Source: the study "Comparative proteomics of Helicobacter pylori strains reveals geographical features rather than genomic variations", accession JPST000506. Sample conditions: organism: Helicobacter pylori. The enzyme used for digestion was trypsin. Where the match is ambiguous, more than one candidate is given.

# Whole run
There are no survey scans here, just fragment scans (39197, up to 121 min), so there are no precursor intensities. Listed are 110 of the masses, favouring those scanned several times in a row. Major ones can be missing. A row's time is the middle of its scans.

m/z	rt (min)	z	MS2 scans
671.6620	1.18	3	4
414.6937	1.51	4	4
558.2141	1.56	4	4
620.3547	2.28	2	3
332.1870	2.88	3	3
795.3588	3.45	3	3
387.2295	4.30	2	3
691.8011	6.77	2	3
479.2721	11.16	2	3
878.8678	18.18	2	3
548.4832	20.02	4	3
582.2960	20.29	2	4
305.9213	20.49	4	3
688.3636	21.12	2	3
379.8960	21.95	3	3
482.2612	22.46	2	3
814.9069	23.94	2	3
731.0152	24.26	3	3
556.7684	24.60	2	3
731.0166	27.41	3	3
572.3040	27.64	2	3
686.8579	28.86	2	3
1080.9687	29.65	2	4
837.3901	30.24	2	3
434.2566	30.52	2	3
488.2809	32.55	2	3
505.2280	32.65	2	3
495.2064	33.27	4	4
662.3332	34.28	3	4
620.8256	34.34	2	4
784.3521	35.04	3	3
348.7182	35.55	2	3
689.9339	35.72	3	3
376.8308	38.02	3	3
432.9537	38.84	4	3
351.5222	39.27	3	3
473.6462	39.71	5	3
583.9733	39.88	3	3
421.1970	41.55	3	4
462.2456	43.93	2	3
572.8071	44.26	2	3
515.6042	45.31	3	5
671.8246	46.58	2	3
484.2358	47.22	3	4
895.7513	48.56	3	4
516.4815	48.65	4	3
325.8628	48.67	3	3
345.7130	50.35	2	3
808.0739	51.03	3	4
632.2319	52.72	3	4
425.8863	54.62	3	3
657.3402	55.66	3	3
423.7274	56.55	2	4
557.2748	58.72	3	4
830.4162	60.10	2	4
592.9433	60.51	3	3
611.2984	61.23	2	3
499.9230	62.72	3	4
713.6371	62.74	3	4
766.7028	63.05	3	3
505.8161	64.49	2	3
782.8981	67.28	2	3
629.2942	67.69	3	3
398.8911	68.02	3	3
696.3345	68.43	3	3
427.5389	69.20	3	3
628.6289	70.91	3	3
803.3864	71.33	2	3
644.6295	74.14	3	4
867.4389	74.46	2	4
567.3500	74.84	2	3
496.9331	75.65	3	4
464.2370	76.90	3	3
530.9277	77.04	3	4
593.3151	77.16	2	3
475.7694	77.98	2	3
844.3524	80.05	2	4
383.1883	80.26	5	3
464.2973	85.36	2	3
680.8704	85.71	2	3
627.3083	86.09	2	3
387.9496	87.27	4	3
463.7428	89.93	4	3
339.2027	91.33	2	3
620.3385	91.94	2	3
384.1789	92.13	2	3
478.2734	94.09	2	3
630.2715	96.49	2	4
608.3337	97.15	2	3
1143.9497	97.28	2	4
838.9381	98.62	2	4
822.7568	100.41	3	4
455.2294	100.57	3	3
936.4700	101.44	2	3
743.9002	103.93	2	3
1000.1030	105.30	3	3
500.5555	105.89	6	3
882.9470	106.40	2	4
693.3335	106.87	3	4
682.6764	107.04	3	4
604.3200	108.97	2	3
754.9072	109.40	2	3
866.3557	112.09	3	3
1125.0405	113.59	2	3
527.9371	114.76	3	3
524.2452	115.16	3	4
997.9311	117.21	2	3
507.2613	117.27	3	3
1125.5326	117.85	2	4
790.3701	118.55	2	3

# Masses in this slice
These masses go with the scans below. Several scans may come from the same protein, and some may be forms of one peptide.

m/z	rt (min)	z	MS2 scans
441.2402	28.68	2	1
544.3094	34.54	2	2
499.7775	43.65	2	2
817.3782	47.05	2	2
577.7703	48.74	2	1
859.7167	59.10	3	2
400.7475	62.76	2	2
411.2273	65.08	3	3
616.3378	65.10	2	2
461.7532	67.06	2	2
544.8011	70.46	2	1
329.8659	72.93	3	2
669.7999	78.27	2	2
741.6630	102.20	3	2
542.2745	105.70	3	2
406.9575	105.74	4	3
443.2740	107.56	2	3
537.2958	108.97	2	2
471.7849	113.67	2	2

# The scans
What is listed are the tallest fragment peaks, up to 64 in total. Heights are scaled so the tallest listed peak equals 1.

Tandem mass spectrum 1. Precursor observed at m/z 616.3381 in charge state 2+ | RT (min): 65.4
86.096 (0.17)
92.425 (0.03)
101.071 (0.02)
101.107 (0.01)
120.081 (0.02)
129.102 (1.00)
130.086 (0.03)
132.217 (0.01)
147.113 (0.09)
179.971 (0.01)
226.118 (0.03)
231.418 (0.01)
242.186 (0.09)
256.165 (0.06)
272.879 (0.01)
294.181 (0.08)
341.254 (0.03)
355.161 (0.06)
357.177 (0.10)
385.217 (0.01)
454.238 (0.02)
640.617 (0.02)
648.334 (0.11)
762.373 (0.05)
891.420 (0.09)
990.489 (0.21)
Sequence: LKVENPQEFK
Conf.: 0.99
Source protein: Transcription termination factor Rho (rho, P56466)
Marked peaks:
immonium L/I	86.096
immonium Q	101.071
immonium K	101.107
immonium F	120.081
y1-H2O	129.102
y1-NH3	130.086
y1	147.113
PQ internal	226.118
b2	242.186
y2	294.181
b3	341.254
PQE internal	355.161
y5	648.334
y6	762.373
y7	891.420
y8	990.489

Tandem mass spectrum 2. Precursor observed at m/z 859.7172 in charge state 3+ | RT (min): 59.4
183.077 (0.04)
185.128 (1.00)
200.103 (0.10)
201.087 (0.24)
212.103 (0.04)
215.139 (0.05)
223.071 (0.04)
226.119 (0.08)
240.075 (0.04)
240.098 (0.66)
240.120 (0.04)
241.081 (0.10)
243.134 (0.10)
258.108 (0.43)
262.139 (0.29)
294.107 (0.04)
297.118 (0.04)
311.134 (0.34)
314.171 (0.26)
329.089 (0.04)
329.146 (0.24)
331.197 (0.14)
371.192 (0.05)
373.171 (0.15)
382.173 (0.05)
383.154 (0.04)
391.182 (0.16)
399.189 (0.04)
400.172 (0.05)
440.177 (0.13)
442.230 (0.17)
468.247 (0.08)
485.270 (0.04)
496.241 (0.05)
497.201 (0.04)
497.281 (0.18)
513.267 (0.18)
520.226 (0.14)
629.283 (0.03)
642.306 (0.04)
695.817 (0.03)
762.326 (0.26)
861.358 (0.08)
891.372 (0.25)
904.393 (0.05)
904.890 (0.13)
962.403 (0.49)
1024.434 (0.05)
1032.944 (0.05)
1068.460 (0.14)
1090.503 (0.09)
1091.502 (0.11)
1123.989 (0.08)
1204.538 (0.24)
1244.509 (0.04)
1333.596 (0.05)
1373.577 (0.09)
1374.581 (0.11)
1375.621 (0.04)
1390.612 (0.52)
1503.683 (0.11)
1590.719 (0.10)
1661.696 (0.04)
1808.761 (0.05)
Sequence: ALEQAEQGC[Carbamidomethyl]SIGENKAENQEEDK
Conf.: 0.99
Source protein: NADH-quinone oxidoreductase subunit G (EGV97_01445, A0A7Z6V1K2)
Marked peaks:
AE-H2O internal	183.077
b2	185.128
QA internal	200.103
AE internal	201.087
LE-CO internal	215.139
EQ-H2O internal	240.098
LE internal	243.134
EQ internal	258.108
y2	262.139
EQA-H2O internal	311.134
b3	314.171
EQA internal	329.146
LEQ internal	371.192
y3-H2O	373.171
y3	391.182
b4	442.230
a5	485.270
b5-NH3	496.241
b5	513.267
y4	520.226
b6	642.306
y12²⁺	695.817
y6	762.326
y7	891.372
y16²⁺	904.393
y8	962.403
y18-NH3²⁺	1024.434
y18²⁺	1032.944
y19²⁺	1068.460
y9	1090.503
y9 iso1	1091.502
y20-NH3²⁺	1123.989
y10	1204.538
y11	1333.596
b13	1373.577
b13 iso1	1374.581
y12	1390.612
y13	1503.683
y14	1590.719

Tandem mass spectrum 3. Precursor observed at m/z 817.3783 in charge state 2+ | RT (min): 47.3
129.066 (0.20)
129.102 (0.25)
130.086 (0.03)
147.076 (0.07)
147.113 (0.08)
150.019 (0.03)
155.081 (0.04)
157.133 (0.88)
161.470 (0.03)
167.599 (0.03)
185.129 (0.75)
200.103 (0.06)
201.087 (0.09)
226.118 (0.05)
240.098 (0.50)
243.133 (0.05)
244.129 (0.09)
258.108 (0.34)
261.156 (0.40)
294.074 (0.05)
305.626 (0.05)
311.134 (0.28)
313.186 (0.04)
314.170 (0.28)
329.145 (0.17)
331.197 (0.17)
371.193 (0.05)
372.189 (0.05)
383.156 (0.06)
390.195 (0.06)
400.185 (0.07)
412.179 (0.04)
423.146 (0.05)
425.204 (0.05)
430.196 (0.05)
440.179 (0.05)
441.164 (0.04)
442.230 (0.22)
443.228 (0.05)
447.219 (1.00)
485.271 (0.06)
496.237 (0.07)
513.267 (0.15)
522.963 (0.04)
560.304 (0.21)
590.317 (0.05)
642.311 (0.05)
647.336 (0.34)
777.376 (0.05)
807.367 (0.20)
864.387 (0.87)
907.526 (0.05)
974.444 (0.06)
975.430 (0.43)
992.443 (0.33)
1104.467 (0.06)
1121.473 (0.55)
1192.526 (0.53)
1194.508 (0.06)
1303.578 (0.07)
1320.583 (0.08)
Relative to scan 2, the neutral mass is about 943.39 Da lighter. The peaks in common include scan 2's b2, b3, b4, b5 and b6. Shifted by that mass: that scan's y9 to 147.113 (y1 here), y10 to 261.156 (y2 here), y12 to 447.219 (y4 here), y13 to 560.304 (y5 here), y14 to 647.336 (y6 here).
Sequence: ALEQAEQGC[Carbamidomethyl]SIGENK
Conf.: 0.99
Source protein: NADH-quinone oxidoreductase subunit G (EGV97_01445, A0A7Z6V1K2)
Marked peaks:
y1-H2O	129.102
y1-NH3	130.086
y1	147.113
a2	157.133
b2	185.129
QA internal	200.103
AE internal	201.087
EQ-H2O internal	240.098
LE internal	243.133
y2-NH3	244.129
EQ internal	258.108
y2	261.156
EQA-H2O internal	311.134
b3	314.170
EQA internal	329.145
LEQ internal	371.193
y3-H2O	372.189
y3	390.195
b4-NH3	425.204
y4-NH3	430.196
b4	442.230
y4	447.219
a5	485.271
b5-NH3	496.237
b5	513.267
y5	560.304
b6	642.311
y6	647.336
y7	807.367
y8	864.387
y9-H2O	974.444
y9	992.443
y10-NH3	1104.467
y11	1192.526
y12	1320.583

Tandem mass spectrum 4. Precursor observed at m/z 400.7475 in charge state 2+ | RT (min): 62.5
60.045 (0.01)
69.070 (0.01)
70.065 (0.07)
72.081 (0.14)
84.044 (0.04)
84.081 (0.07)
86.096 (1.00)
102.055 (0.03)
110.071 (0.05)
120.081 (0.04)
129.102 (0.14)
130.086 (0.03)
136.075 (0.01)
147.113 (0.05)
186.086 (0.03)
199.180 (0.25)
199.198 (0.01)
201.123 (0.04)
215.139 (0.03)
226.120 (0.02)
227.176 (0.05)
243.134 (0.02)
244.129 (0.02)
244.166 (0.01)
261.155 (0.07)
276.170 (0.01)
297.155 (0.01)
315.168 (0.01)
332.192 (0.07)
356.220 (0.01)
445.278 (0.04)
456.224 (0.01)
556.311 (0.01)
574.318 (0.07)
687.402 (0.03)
Sequence: LLEIANK
Conf.: 0.99
Source protein: Transcription termination factor Rho (rho, P56466)
Marked peaks:
immonium E-H2O	84.044
immonium K-NH3	84.081
immonium L/I	86.096
immonium E	102.055
y1-H2O	129.102
y1-NH3	130.086
y1	147.113
AN internal	186.086
a2	199.180
LE-CO internal	215.139
b2	227.176
LE internal	243.134
y2-NH3	244.129
y2	261.155
y3-NH3	315.168
y3	332.192
b3	356.220
y4	445.278
y5-H2O	556.311
y5	574.318
y6	687.402

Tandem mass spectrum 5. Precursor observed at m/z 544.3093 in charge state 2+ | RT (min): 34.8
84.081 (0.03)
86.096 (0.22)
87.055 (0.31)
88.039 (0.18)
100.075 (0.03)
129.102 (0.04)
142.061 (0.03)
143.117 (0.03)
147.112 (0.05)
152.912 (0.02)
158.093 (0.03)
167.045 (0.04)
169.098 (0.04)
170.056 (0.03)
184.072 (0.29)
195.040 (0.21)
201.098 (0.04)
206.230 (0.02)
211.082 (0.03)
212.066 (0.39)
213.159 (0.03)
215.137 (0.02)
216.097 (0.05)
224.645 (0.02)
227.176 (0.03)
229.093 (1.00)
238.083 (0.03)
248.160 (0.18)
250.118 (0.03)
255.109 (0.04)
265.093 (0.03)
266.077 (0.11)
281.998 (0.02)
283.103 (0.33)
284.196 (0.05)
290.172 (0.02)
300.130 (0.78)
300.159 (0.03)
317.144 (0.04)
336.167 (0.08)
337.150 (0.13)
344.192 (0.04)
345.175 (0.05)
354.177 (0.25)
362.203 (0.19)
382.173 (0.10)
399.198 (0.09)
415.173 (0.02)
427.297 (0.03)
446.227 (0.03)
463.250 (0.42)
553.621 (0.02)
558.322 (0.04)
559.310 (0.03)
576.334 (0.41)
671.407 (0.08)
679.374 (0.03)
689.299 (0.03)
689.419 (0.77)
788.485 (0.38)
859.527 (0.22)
Sequence: NNAVILTNTK
Conf.: 0.99
Source protein: a variant or close relative of NADH-quinone oxidoreductase subunit G (EGV97_01445, A0A7Z6V1K2)
Marked peaks:
immonium K-NH3	84.081
immonium L/I	86.096
a1	87.055
y1-H2O	129.102
y1	147.112
a2	201.098
b2-H2O	211.082
b2-NH3	212.066
VI internal	213.159
LT internal	215.137
TN internal	216.097
IL internal	227.176
b2	229.093
y2	248.160
b3-NH3	283.103
AVI internal	284.196
b3	300.130
TNT internal	317.144
y3-H2O	344.192
y3-NH3	345.175
y3	362.203
b4-NH3	382.173
b4	399.198
y4-NH3	446.227
y4	463.250
y5-H2O	558.322
y5-NH3	559.310
y5	576.334
y6-H2O	671.407
y6	689.419
y7	788.485
y8	859.527

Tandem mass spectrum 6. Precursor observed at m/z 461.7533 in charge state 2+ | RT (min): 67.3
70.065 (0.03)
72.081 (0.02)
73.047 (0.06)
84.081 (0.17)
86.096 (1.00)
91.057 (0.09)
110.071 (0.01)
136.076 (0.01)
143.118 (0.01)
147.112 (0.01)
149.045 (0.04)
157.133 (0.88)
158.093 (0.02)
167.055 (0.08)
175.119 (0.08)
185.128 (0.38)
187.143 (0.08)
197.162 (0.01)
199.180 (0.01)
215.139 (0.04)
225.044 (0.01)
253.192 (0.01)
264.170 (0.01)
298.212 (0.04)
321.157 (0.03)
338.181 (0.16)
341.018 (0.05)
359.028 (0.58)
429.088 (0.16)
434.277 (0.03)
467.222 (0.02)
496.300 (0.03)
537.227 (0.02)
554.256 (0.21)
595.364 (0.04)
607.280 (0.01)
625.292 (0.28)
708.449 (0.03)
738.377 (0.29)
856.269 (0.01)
Sequence: AILASEYR
Conf.: 0.99
Source protein: Glutamine--fructose-6-phosphate aminotransferase [isomerizing] (glmS, Q9ZJ94)
Marked peaks:
immonium L/I	86.096
immonium Y	136.076
a2	157.133
y1-NH3	158.093
y1	175.119
b2	185.128
b3	298.212
y2-NH3	321.157
y2	338.181
y3	467.222
y4-NH3	537.227
y4	554.256
y5-H2O	607.280
y5	625.292
y6	738.377

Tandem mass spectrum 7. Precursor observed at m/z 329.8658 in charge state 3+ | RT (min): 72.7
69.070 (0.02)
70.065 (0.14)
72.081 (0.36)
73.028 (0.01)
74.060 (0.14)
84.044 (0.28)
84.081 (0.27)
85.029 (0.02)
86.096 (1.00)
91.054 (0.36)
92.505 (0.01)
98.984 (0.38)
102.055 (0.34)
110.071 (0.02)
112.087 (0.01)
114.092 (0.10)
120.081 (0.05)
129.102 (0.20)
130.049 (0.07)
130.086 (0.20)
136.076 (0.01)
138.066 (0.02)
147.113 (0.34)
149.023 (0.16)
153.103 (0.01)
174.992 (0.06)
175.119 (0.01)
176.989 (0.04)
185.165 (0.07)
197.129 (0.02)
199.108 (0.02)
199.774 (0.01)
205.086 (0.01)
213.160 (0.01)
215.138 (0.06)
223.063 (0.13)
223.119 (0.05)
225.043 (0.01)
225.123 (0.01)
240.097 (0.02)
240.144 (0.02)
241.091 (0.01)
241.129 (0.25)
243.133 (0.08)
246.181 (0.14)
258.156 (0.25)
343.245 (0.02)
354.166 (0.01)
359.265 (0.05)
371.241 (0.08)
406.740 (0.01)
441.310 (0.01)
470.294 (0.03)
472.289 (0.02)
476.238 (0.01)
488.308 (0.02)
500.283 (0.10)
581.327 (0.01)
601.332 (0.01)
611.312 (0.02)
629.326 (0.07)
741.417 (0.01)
Sequence: TRLEELVK
Conf.: 0.99
Source protein: HlyC/CorC family transporter (EC574_05195, A0A221J920)
Marked peaks:
immonium V	72.081
y1²⁺	74.060
immonium E-H2O	84.044
immonium K-NH3	84.081
immonium L/I	86.096
immonium E	102.055
immonium R-NH3	112.087
y1-H2O	129.102
y1-NH3	130.086
y1	147.113
LV-CO internal	185.165
LV internal	213.160
LE-CO internal	215.138
LE-H2O internal	225.123
b2-H2O	240.144
b2-NH3	241.129
LE internal	243.133
y2	246.181
b2	258.156
a3	343.245
y3	359.265
b3	371.241
y4-H2O	470.294
a4	472.289
y4	488.308
b4	500.283
a5	601.332
b5-H2O	611.312
b5	629.326

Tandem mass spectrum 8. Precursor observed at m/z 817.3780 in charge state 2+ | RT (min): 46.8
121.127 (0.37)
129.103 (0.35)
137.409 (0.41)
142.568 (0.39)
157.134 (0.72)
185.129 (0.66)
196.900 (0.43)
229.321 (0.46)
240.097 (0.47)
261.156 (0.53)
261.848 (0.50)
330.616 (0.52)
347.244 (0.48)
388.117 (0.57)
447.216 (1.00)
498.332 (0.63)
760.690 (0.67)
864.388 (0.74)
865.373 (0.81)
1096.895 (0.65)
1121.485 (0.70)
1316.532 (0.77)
Same precursor as scan 3. Recurring here: that scan's b2, y2, y4 and y8.
Sequence: ALEQAEQGC[Carbamidomethyl]SIGENK
Conf.: 0.90
Source protein: NADH-quinone oxidoreductase subunit G (EGV97_01445, A0A7Z6V1K2)
Marked peaks:
y1-H2O	129.103
a2	157.134
b2	185.129
y2	261.156
y4	447.216
y8	864.388
y10	1121.485

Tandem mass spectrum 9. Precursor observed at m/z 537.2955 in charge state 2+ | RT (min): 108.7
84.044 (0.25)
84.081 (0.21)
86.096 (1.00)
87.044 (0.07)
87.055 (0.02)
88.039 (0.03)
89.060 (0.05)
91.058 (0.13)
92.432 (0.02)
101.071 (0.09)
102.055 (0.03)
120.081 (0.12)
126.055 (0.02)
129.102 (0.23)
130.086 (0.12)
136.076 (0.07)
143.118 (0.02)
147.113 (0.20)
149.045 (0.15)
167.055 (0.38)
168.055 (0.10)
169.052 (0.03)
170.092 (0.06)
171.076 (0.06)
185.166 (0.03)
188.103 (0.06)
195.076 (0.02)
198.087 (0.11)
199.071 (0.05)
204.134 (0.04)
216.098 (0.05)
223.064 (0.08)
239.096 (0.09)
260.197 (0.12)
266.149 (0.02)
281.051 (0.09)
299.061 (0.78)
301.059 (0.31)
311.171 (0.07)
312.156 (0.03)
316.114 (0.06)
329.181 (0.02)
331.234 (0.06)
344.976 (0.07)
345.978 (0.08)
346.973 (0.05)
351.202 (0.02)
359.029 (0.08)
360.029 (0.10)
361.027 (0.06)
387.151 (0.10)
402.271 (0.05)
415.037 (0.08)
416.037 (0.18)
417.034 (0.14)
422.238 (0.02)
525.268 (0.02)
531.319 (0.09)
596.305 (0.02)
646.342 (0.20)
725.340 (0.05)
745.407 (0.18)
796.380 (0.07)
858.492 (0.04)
Sequence: QSIVDEAALK
Conf.: 0.99
Source protein: NADH-quinone oxidoreductase subunit G (EGV97_01445, A0A7Z6V1K2)
Marked peaks:
immonium E-H2O	84.044
immonium K-NH3	84.081
immonium L/I	86.096
immonium D	88.039
a1	101.071
immonium E	102.055
y1-H2O	129.102
y1-NH3	130.086
y1	147.113
a2	188.103
b2-H2O	198.087
b2-NH3	199.071
b2	216.098
y2	260.197
b3-H2O	311.171
b3-NH3	312.156
DEA internal	316.114
b3	329.181
y3	331.234
DEAA internal	387.151
y4	402.271
b5-H2O	525.268
y5	531.319
y6	646.342
b7-H2O	725.340
y7	745.407
b8-H2O	796.380
y8	858.492

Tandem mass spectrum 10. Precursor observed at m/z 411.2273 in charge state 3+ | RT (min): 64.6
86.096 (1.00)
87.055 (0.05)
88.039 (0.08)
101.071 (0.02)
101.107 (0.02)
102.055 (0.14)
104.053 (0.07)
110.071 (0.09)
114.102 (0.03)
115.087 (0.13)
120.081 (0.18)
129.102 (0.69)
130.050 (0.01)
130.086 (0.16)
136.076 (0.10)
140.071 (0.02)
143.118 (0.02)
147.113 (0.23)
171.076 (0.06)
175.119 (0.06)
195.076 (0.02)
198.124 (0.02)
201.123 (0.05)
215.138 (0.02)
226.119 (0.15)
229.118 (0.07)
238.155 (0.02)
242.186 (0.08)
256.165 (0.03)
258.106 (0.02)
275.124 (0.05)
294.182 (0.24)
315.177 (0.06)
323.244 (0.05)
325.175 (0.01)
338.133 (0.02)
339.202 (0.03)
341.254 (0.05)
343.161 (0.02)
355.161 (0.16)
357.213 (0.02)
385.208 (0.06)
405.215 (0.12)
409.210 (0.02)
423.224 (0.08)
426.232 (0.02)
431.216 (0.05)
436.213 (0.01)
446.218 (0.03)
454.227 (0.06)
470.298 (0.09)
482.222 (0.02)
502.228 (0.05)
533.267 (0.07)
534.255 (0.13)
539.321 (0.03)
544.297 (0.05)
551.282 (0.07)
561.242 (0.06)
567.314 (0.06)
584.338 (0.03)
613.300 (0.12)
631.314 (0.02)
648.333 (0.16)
Same neutral mass as scan 1, in a different charge state. Recurring here: that scan's b2, b3, y1, y2 and y5.
Sequence: LKVENPQEFK
Conf.: 0.99
Source protein: Transcription termination factor Rho (rho, P56466)
Marked peaks:
immonium L/I	86.096
immonium N	87.055
immonium Q	101.071
immonium K	101.107
immonium E	102.055
immonium F	120.081
y1-H2O	129.102
y1-NH3	130.086
y1	147.113
PQ-CO internal	198.124
VE-CO internal	201.123
PQ internal	226.119
VE internal	229.118
b2	242.186
QE internal	258.106
y2	294.182
b3-H2O	323.244
KVE-H2O internal	339.202
b3	341.254
VEN internal	343.161
PQE internal	355.161
KVE internal	357.213
y3-H2O	405.215
y3	423.224
y7²⁺	446.218
b4	470.298
PQEF internal	502.228
y4-H2O	533.267
y4-NH3	534.255
y4	551.282
b5-NH3	567.314
b5	584.338
y5-NH3	631.314
y5	648.333

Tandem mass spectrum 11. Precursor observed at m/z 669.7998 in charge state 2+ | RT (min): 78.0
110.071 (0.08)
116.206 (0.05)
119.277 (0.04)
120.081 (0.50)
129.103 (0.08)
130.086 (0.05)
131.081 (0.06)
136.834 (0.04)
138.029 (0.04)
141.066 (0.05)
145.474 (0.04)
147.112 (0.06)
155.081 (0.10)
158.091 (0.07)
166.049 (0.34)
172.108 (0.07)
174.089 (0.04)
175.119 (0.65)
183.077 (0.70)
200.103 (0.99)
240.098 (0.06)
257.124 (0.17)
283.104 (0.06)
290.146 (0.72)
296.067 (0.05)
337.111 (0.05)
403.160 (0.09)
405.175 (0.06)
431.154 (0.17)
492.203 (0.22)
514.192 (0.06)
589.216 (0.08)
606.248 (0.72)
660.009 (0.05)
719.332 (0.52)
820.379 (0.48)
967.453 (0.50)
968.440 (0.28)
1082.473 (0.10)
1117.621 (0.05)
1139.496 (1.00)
Sequence: AQGDFTINSDDR
Conf.: 0.99
Source protein: NADH-quinone oxidoreductase subunit G (EGV97_01445, A0A7Z6V1K2)
Marked peaks:
immonium F	120.081
y1-NH3	158.091
a2	172.108
y1	175.119
b2-NH3	183.077
b2	200.103
b3-NH3	240.098
b3	257.124
y2	290.146
y3	405.175
y4	492.203
y5-NH3	589.216
y5	606.248
y6	719.332
y7	820.379
y8	967.453
y9	1082.473
y10	1139.496

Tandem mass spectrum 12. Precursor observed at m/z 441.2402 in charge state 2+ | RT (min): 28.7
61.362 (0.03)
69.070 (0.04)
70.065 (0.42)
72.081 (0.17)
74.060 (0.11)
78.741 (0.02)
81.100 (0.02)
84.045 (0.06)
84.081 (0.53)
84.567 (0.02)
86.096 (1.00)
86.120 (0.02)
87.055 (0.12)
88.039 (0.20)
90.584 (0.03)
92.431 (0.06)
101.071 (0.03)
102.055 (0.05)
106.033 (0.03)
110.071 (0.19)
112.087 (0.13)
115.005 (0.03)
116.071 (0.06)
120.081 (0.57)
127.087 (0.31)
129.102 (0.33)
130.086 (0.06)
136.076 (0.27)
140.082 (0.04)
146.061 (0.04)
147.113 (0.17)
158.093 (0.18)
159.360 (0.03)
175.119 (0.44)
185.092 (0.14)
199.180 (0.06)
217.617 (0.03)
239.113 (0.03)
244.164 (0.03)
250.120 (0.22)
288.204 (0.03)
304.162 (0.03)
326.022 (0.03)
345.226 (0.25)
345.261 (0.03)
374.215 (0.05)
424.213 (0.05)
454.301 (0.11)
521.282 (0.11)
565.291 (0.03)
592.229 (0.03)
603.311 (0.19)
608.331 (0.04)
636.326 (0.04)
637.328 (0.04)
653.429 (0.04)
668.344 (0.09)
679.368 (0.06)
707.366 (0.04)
Sequence: [Carbamidomethyl]-RFFGAAR
Conf.: 0.65
Source protein: Transcription termination factor Rho (rho, P56466), if the peptide is right
Marked peaks:
immonium R-NH3	112.087
immonium F	120.081
y1-NH3	158.093
y1	175.119
y4	374.215
y5	521.282
b4	565.291
a5	608.331
b5	636.326
y6	668.344
a6	679.368
b6	707.366

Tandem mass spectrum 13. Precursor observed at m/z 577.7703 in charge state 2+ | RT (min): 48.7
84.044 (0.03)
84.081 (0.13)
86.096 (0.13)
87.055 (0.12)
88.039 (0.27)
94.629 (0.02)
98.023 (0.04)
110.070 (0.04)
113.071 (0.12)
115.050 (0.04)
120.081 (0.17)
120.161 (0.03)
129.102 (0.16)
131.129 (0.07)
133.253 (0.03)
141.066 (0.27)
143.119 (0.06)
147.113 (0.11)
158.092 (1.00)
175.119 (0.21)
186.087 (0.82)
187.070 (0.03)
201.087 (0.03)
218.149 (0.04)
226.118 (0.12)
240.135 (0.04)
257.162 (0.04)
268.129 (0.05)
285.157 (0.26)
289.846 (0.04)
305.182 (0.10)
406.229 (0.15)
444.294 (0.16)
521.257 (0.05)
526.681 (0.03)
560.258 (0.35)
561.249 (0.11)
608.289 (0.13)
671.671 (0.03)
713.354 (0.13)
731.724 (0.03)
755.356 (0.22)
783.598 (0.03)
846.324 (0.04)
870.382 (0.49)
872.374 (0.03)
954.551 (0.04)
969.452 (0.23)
Sequence: NAVDFSDTSAK
Conf.: 0.99
Source protein: HlyC/CorC family transporter (EC574_05195, A0A221J920)
Marked peaks:
immonium K-NH3	84.081
a1	87.055
immonium D	88.039
immonium F	120.081
y1-H2O	129.102
y1	147.113
a2	158.092
b2	186.087
y2	218.149
a3	257.162
b3-NH3	268.129
b3	285.157
y3	305.182
y4	406.229
y5	521.257
y6	608.289
y7	755.356
y8	870.382
y9	969.452

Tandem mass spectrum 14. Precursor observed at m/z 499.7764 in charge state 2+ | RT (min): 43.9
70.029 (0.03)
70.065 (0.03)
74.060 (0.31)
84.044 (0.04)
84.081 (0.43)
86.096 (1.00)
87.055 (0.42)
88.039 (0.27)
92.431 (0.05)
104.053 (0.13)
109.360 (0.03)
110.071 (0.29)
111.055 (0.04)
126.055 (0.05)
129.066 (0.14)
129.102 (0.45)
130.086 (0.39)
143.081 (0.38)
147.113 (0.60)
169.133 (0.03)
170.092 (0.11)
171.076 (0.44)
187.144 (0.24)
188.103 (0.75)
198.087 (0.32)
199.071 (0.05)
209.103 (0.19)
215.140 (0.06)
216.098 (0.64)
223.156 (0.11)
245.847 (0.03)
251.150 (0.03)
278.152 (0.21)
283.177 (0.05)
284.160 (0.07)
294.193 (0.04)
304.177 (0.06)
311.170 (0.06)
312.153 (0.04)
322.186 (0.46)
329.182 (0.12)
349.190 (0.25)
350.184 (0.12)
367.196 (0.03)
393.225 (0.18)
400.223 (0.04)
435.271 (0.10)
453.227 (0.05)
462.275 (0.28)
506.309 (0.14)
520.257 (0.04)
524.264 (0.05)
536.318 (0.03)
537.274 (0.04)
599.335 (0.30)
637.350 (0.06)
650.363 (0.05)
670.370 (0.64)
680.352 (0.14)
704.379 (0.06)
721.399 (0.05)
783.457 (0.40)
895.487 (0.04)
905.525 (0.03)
Sequence: NTLAHIAMK
Conf.: 0.99
Source protein: Large ribosomal subunit protein uL10 (rplJ, P56036)
Marked peaks:
immonium T	74.060
immonium K-NH3	84.081
immonium L/I	86.096
a1	87.055
immonium M	104.053
immonium H	110.071
y1-H2O	129.102
y1-NH3	130.086
y1	147.113
TL-CO internal	187.144
a2	188.103
b2-H2O	198.087
b2-NH3	199.071
AH internal	209.103
TL internal	215.140
b2	216.098
HI-CO internal	223.156
HI internal	251.150
y2	278.152
b3-H2O	311.170
b3-NH3	312.153
LAH internal	322.186
b3	329.182
y3	349.190
AHIA internal	393.225
b4	400.223
LAHI internal	435.271
HIAM internal	453.227
y4	462.275
b5-NH3	520.257
b5	537.274
y5	599.335
b6	650.363
y6	670.370
b7-NH3	704.379
b7	721.399
y7	783.457

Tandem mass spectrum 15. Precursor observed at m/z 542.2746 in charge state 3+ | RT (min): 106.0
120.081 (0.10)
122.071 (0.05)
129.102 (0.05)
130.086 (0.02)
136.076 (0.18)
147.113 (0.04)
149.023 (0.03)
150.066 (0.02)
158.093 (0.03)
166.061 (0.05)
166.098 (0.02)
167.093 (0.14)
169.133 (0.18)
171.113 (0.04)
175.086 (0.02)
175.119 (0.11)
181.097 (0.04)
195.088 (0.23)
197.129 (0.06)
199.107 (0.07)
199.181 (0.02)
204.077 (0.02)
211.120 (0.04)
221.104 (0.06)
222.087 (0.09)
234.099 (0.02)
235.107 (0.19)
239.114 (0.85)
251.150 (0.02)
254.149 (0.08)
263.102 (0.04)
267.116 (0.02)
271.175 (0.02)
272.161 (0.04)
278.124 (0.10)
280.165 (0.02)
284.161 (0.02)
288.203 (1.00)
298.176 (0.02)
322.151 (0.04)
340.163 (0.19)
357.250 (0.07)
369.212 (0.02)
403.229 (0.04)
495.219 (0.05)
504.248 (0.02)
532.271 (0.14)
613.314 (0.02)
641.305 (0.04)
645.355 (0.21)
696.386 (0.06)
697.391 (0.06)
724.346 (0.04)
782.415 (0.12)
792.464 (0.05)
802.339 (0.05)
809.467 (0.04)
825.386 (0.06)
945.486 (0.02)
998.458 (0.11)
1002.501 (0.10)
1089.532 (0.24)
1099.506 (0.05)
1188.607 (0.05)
Sequence: THTPVSGYHIEDLR
Conf.: 0.99
Source protein: Transcription termination factor Rho (rho, P56466)
Marked peaks:
immonium Y	136.076
y1-NH3	158.093
PV-CO internal	169.133
TP-CO internal	171.113
y1	175.119
TP-H2O internal	181.097
PV internal	197.129
TP internal	199.107
a2	211.120
b2-H2O	221.104
b2	239.114
HI internal	251.150
y2-NH3	271.175
TPV-H2O internal	280.165
PVS internal	284.161
y2	288.203
TPV internal	298.176
b3-H2O	322.151
b3	340.163
y3	403.229
HIED internal	495.219
PVSGY internal	504.248
y4	532.271
PVSGYH internal	641.305
y5	645.355
y6	782.415
b8-H2O	825.386
y7	945.486
y8	1002.501
y9	1089.532
y10	1188.607
Further peaks fit a co-eluting peptide: ASLIAMHPIK, 2+, precursor 540.82. Ions: y1 147.113, b3 272.161, y3 357.250, y6 696.386, y7 809.467

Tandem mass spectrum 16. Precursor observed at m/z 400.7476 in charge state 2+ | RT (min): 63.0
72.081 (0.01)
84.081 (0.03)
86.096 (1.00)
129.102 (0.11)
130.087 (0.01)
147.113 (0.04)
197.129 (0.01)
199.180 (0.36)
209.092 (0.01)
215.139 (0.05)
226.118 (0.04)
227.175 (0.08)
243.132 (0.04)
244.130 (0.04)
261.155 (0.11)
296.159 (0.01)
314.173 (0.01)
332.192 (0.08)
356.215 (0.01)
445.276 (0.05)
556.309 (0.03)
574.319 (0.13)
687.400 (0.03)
The same precursor as scan 4. Recurring here: scan 4's b2, b3, y1, y2, y3, y4, y5 and y6.
Sequence: LLEIANK
Conf.: 0.99
Source protein: Transcription termination factor Rho (rho, P56466)
Marked peaks:
immonium K-NH3	84.081
immonium L/I	86.096
y1-H2O	129.102
y1-NH3	130.087
y1	147.113
a2	199.180
LE-CO internal	215.139
b2	227.175
LE internal	243.132
y2-NH3	244.130
y2	261.155
EIA-H2O internal	296.159
EIA internal	314.173
y3	332.192
b3	356.215
y4	445.276
y5-H2O	556.309
y5	574.319
y6	687.400

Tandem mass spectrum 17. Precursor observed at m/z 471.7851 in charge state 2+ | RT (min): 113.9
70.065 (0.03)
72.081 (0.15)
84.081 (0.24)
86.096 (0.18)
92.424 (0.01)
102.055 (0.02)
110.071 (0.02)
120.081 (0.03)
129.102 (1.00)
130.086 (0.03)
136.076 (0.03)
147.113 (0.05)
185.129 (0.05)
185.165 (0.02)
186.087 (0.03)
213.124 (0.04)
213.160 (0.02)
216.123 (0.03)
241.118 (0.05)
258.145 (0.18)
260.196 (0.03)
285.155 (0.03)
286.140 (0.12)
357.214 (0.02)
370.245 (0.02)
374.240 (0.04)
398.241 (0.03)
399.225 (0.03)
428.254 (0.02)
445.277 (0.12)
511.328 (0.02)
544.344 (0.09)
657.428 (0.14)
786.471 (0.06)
Sequence: [Carbamidomethyl]-VELVANLK
Conf.: 0.85
Source protein: Large ribosomal subunit protein uL10 (rplJ, P56036)
Marked peaks:
immonium V	72.081
immonium K-NH3	84.081
immonium L/I	86.096
immonium E	102.055
a1	129.102
y1-NH3	130.086
y1	147.113
LV-CO internal	185.165
AN internal	186.087
LV internal	213.160
a2	258.145
y2	260.196
VAN internal	285.155
b2	286.140
y3-NH3	357.214
y3	374.240
LVAN internal	398.241
b3	399.225
y4-NH3	428.254
y4	445.277
y5	544.344
y6	657.428
y7	786.471

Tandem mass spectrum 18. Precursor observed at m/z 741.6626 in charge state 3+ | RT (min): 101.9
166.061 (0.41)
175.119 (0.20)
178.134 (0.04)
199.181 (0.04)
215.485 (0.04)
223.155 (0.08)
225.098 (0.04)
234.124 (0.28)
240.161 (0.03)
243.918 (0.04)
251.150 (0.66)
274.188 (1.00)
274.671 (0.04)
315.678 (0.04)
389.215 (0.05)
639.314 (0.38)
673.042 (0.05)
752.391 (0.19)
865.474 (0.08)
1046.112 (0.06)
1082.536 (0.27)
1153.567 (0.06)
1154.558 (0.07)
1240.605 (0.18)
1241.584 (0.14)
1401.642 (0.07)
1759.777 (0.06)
Sequence: IHSTC[Carbamidomethyl]SHC[Carbamidomethyl]SAGC[Carbamidomethyl]LISYDVR
Conf.: 0.99
Source protein: NADH-quinone oxidoreductase subunit G (EGV97_01445, A0A7Z6V1K2)
Marked peaks:
y1	175.119
a2	223.155
HS internal	225.098
b2	251.150
y2	274.188
y3	389.215
y5	639.314
y6	752.391
y7	865.474
y9	1082.536
y10	1153.567
y11	1240.605

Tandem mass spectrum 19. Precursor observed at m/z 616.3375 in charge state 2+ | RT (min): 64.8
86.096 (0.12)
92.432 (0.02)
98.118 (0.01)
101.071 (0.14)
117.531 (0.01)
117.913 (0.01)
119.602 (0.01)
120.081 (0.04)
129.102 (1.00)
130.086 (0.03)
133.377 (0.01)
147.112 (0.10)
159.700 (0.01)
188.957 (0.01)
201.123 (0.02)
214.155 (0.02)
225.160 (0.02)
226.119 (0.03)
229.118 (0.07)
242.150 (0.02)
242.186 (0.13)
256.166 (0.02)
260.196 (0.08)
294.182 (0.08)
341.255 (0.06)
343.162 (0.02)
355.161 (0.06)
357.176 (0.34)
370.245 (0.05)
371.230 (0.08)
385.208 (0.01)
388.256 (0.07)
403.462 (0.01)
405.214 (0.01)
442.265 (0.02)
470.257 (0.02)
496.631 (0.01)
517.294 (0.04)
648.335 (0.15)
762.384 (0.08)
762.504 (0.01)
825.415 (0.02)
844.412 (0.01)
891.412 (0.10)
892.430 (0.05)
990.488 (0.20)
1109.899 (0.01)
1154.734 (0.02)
Same neutral mass as scan 10, in a different charge state and at about the same time. Recurring here: scan 10's b2, b3, y1, y2 and y5.
Sequence: LKVENPQEFK
Conf.: 0.99
Source protein: Transcription termination factor Rho (rho, P56466)
Marked peaks:
immonium L/I	86.096
immonium Q	101.071
immonium F	120.081
y1-H2O	129.102
y1-NH3	130.086
y1	147.112
b2-NH3	225.160
b2	242.186
y2	294.182
b3	341.255
VEN internal	343.162
PQE internal	355.161
y3-H2O	405.214
y5	648.335
y6	762.384
y7	891.412
y8	990.488

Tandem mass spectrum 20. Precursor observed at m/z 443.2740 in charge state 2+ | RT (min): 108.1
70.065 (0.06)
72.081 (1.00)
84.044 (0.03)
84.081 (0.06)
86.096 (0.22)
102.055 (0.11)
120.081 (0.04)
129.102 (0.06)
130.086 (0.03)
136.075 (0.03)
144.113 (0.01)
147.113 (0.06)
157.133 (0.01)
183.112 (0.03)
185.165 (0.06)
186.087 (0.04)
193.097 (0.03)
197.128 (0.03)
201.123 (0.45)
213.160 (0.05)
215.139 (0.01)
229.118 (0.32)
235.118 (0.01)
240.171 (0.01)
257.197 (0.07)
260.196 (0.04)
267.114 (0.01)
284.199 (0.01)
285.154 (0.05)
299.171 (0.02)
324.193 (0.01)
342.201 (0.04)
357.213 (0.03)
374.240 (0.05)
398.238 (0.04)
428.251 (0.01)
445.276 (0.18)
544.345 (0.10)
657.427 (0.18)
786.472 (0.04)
Relative to scan 17, the neutral mass is about 57.02 Da lighter. Recurring here: scan 17's y1, y2, y3, y4, y5, y6 and y7. Moved by the same mass: scan 17's b2 to 229.118, b3 to 342.201.
Sequence: VELVANLK
Conf.: 0.99
Source protein: Large ribosomal subunit protein uL10 (rplJ, P56036)
Marked peaks:
immonium V	72.081
immonium E-H2O	84.044
immonium K-NH3	84.081
immonium L/I	86.096
immonium E	102.055
y1-H2O	129.102
y1-NH3	130.086
y1	147.113
LV-CO internal	185.165
AN internal	186.087
a2	201.123
LV internal	213.160
b2	229.118
y2	260.196
VAN internal	285.154
ANL internal	299.171
b3-H2O	324.193
b3	342.201
y3-NH3	357.213
y3	374.240
LVAN internal	398.238
y4-NH3	428.251
y4	445.276
y5	544.345
y6	657.427
y7	786.472

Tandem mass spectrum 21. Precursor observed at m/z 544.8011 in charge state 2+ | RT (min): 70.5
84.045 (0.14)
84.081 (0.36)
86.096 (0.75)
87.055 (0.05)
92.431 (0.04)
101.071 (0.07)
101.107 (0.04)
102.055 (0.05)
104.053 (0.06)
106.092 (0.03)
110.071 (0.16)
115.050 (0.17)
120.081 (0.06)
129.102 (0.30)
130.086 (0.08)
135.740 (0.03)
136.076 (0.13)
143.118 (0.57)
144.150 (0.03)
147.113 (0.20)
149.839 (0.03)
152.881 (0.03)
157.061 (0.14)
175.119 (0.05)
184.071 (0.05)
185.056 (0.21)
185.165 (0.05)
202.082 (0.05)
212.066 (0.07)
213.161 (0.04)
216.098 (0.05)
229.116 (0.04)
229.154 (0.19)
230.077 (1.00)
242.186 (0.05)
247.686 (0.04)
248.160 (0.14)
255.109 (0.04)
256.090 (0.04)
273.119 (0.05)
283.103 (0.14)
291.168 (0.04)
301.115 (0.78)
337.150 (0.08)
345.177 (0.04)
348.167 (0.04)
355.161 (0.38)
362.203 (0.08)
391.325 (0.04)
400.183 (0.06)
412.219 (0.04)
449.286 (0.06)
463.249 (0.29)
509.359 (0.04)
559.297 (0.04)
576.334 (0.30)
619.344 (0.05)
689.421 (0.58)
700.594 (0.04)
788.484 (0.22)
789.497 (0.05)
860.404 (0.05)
Against scan 5, the neutral mass is about 0.98 Da heavier. Shared peaks include that scan's y1, y2, y3, y4, y5, y6 and y7. Moved by the same mass: that scan's b2 to 230.077, b3 to 301.115, b4 to 400.183.
Sequence: NN[Deamidated]AVILTNTK
Conf.: 0.70
Other contenders: N[Deamidated]NAVILTNTK, 0.30
The site of the modification is ambiguous.
Source protein: a variant or close relative of NADH-quinone oxidoreductase subunit G (EGV97_01445, A0A7Z6V1K2)
Marked peaks under the best match:
immonium K-NH3	84.081
immonium L/I	86.096
a1	87.055
immonium K	101.107
y1-H2O	129.102
y1-NH3	130.086
y1	147.113
VI-CO internal	185.165
a2	202.082
b2-H2O	212.066
VI internal	213.161
TN internal	216.098
b2	230.077
y2	248.160
a3	273.119
b3-H2O	283.103
b3	301.115
y3-NH3	345.177
y3	362.203
b4	400.183
y4	463.249
y5	576.334
y6	689.421
y7	788.484

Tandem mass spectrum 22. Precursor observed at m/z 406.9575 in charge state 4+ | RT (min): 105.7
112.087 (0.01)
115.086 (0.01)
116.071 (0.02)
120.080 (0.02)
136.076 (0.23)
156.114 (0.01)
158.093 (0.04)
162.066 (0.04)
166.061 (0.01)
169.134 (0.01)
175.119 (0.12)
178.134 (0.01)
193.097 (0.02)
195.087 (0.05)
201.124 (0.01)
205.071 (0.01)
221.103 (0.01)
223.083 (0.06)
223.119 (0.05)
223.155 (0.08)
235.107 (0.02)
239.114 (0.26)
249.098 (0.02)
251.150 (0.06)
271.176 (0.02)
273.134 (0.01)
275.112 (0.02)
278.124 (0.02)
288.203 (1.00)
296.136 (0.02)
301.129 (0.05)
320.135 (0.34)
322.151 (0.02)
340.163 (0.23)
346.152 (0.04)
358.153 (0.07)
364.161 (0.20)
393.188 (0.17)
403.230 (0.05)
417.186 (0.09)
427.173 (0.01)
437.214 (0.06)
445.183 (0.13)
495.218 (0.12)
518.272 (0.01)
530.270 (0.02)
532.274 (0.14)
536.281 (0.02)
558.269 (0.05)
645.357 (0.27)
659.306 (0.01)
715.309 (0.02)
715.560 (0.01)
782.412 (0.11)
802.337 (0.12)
The same neutral mass as scan 15, in a different charge state and at about the same time. The peaks in common include scan 15's b2, b3, y1, y2, y3, y4, y5 and y6.
Sequence: THTPVSGYHIEDLR
Conf.: 0.99
Source protein: Transcription termination factor Rho (rho, P56466)
Marked peaks:
immonium R-NH3	112.087
immonium Y	136.076
y1-NH3	158.093
y1	175.119
b2-H2O	221.103
HI-CO internal	223.155
b2	239.114
HI internal	251.150
y2-NH3	271.176
YH-CO internal	273.134
y2	288.203
YH internal	301.129
b3-H2O	322.151
b3	340.163
GYH internal	358.153
y3	403.230
b4	437.214
SGYH internal	445.183
HIED internal	495.218
b5-H2O	518.272
y4	532.274
b5	536.281
y5	645.357
y6	782.412

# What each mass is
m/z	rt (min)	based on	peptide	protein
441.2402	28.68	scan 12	[Carbamidomethyl]-RFFGAAR (uncertain)	rho, if the peptide is right
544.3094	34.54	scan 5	NNAVILTNTK	a variant or close relative of NADH-quinone oxidoreductase subunit G (A0A7Z6V1K2)
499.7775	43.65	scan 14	NTLAHIAMK	rplJ
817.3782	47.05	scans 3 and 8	ALEQAEQGC[Carbamidomethyl]SIGENK	NADH-quinone oxidoreductase subunit G (A0A7Z6V1K2)
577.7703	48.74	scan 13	NAVDFSDTSAK	HlyC/CorC family transporter (A0A221J920)
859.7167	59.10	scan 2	ALEQAEQGC[Carbamidomethyl]SIGENKAENQEEDK	NADH-quinone oxidoreductase subunit G (A0A7Z6V1K2)
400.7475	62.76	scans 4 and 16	LLEIANK	rho
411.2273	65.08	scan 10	LKVENPQEFK	rho
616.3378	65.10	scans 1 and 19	LKVENPQEFK	rho
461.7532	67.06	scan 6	AILASEYR	glmS
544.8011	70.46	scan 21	NN[Deamidated]AVILTNTK (site uncertain)	a variant or close relative of NADH-quinone oxidoreductase subunit G (A0A7Z6V1K2)
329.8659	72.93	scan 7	TRLEELVK	HlyC/CorC family transporter (A0A221J920)
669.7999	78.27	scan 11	AQGDFTINSDDR	NADH-quinone oxidoreductase subunit G (A0A7Z6V1K2)
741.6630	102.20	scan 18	IHSTC[Carbamidomethyl]SHC[Carbamidomethyl]SAGC[Carbamidomethyl]LISYDVR	NADH-quinone oxidoreductase subunit G (A0A7Z6V1K2)
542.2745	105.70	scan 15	THTPVSGYHIEDLR	rho
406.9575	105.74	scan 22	THTPVSGYHIEDLR	rho
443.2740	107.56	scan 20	VELVANLK	rplJ
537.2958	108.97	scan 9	QSIVDEAALK	NADH-quinone oxidoreductase subunit G (A0A7Z6V1K2)
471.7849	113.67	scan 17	[Carbamidomethyl]-VELVANLK	rplJ

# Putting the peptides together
- Scans 1, 4, 10, 15, 16, 19 and 22: 3 peptides of Transcription termination factor Rho (rho, P56466). These scans cover residues 16-29 and 36-52 of its 438 residues. Scan 12 may belong here too.
- Scans 2, 3, 5, 8, 9, 11, 18 and 21: 6 peptides of NADH-quinone oxidoreductase subunit G (EGV97_01445, A0A7Z6V1K2) or of its close relatives.
- Scans 7 and 13: 2 peptides of HlyC/CorC family transporter (EC574_05195, A0A221J920). These scans cover residues 44-51 and 220-230 of its 449 residues.
- Scans 14, 17 and 20: 2 peptides of Large ribosomal subunit protein uL10 (rplJ, P56036). These scans cover residues 11-18 and 59-67 of its 164 residues.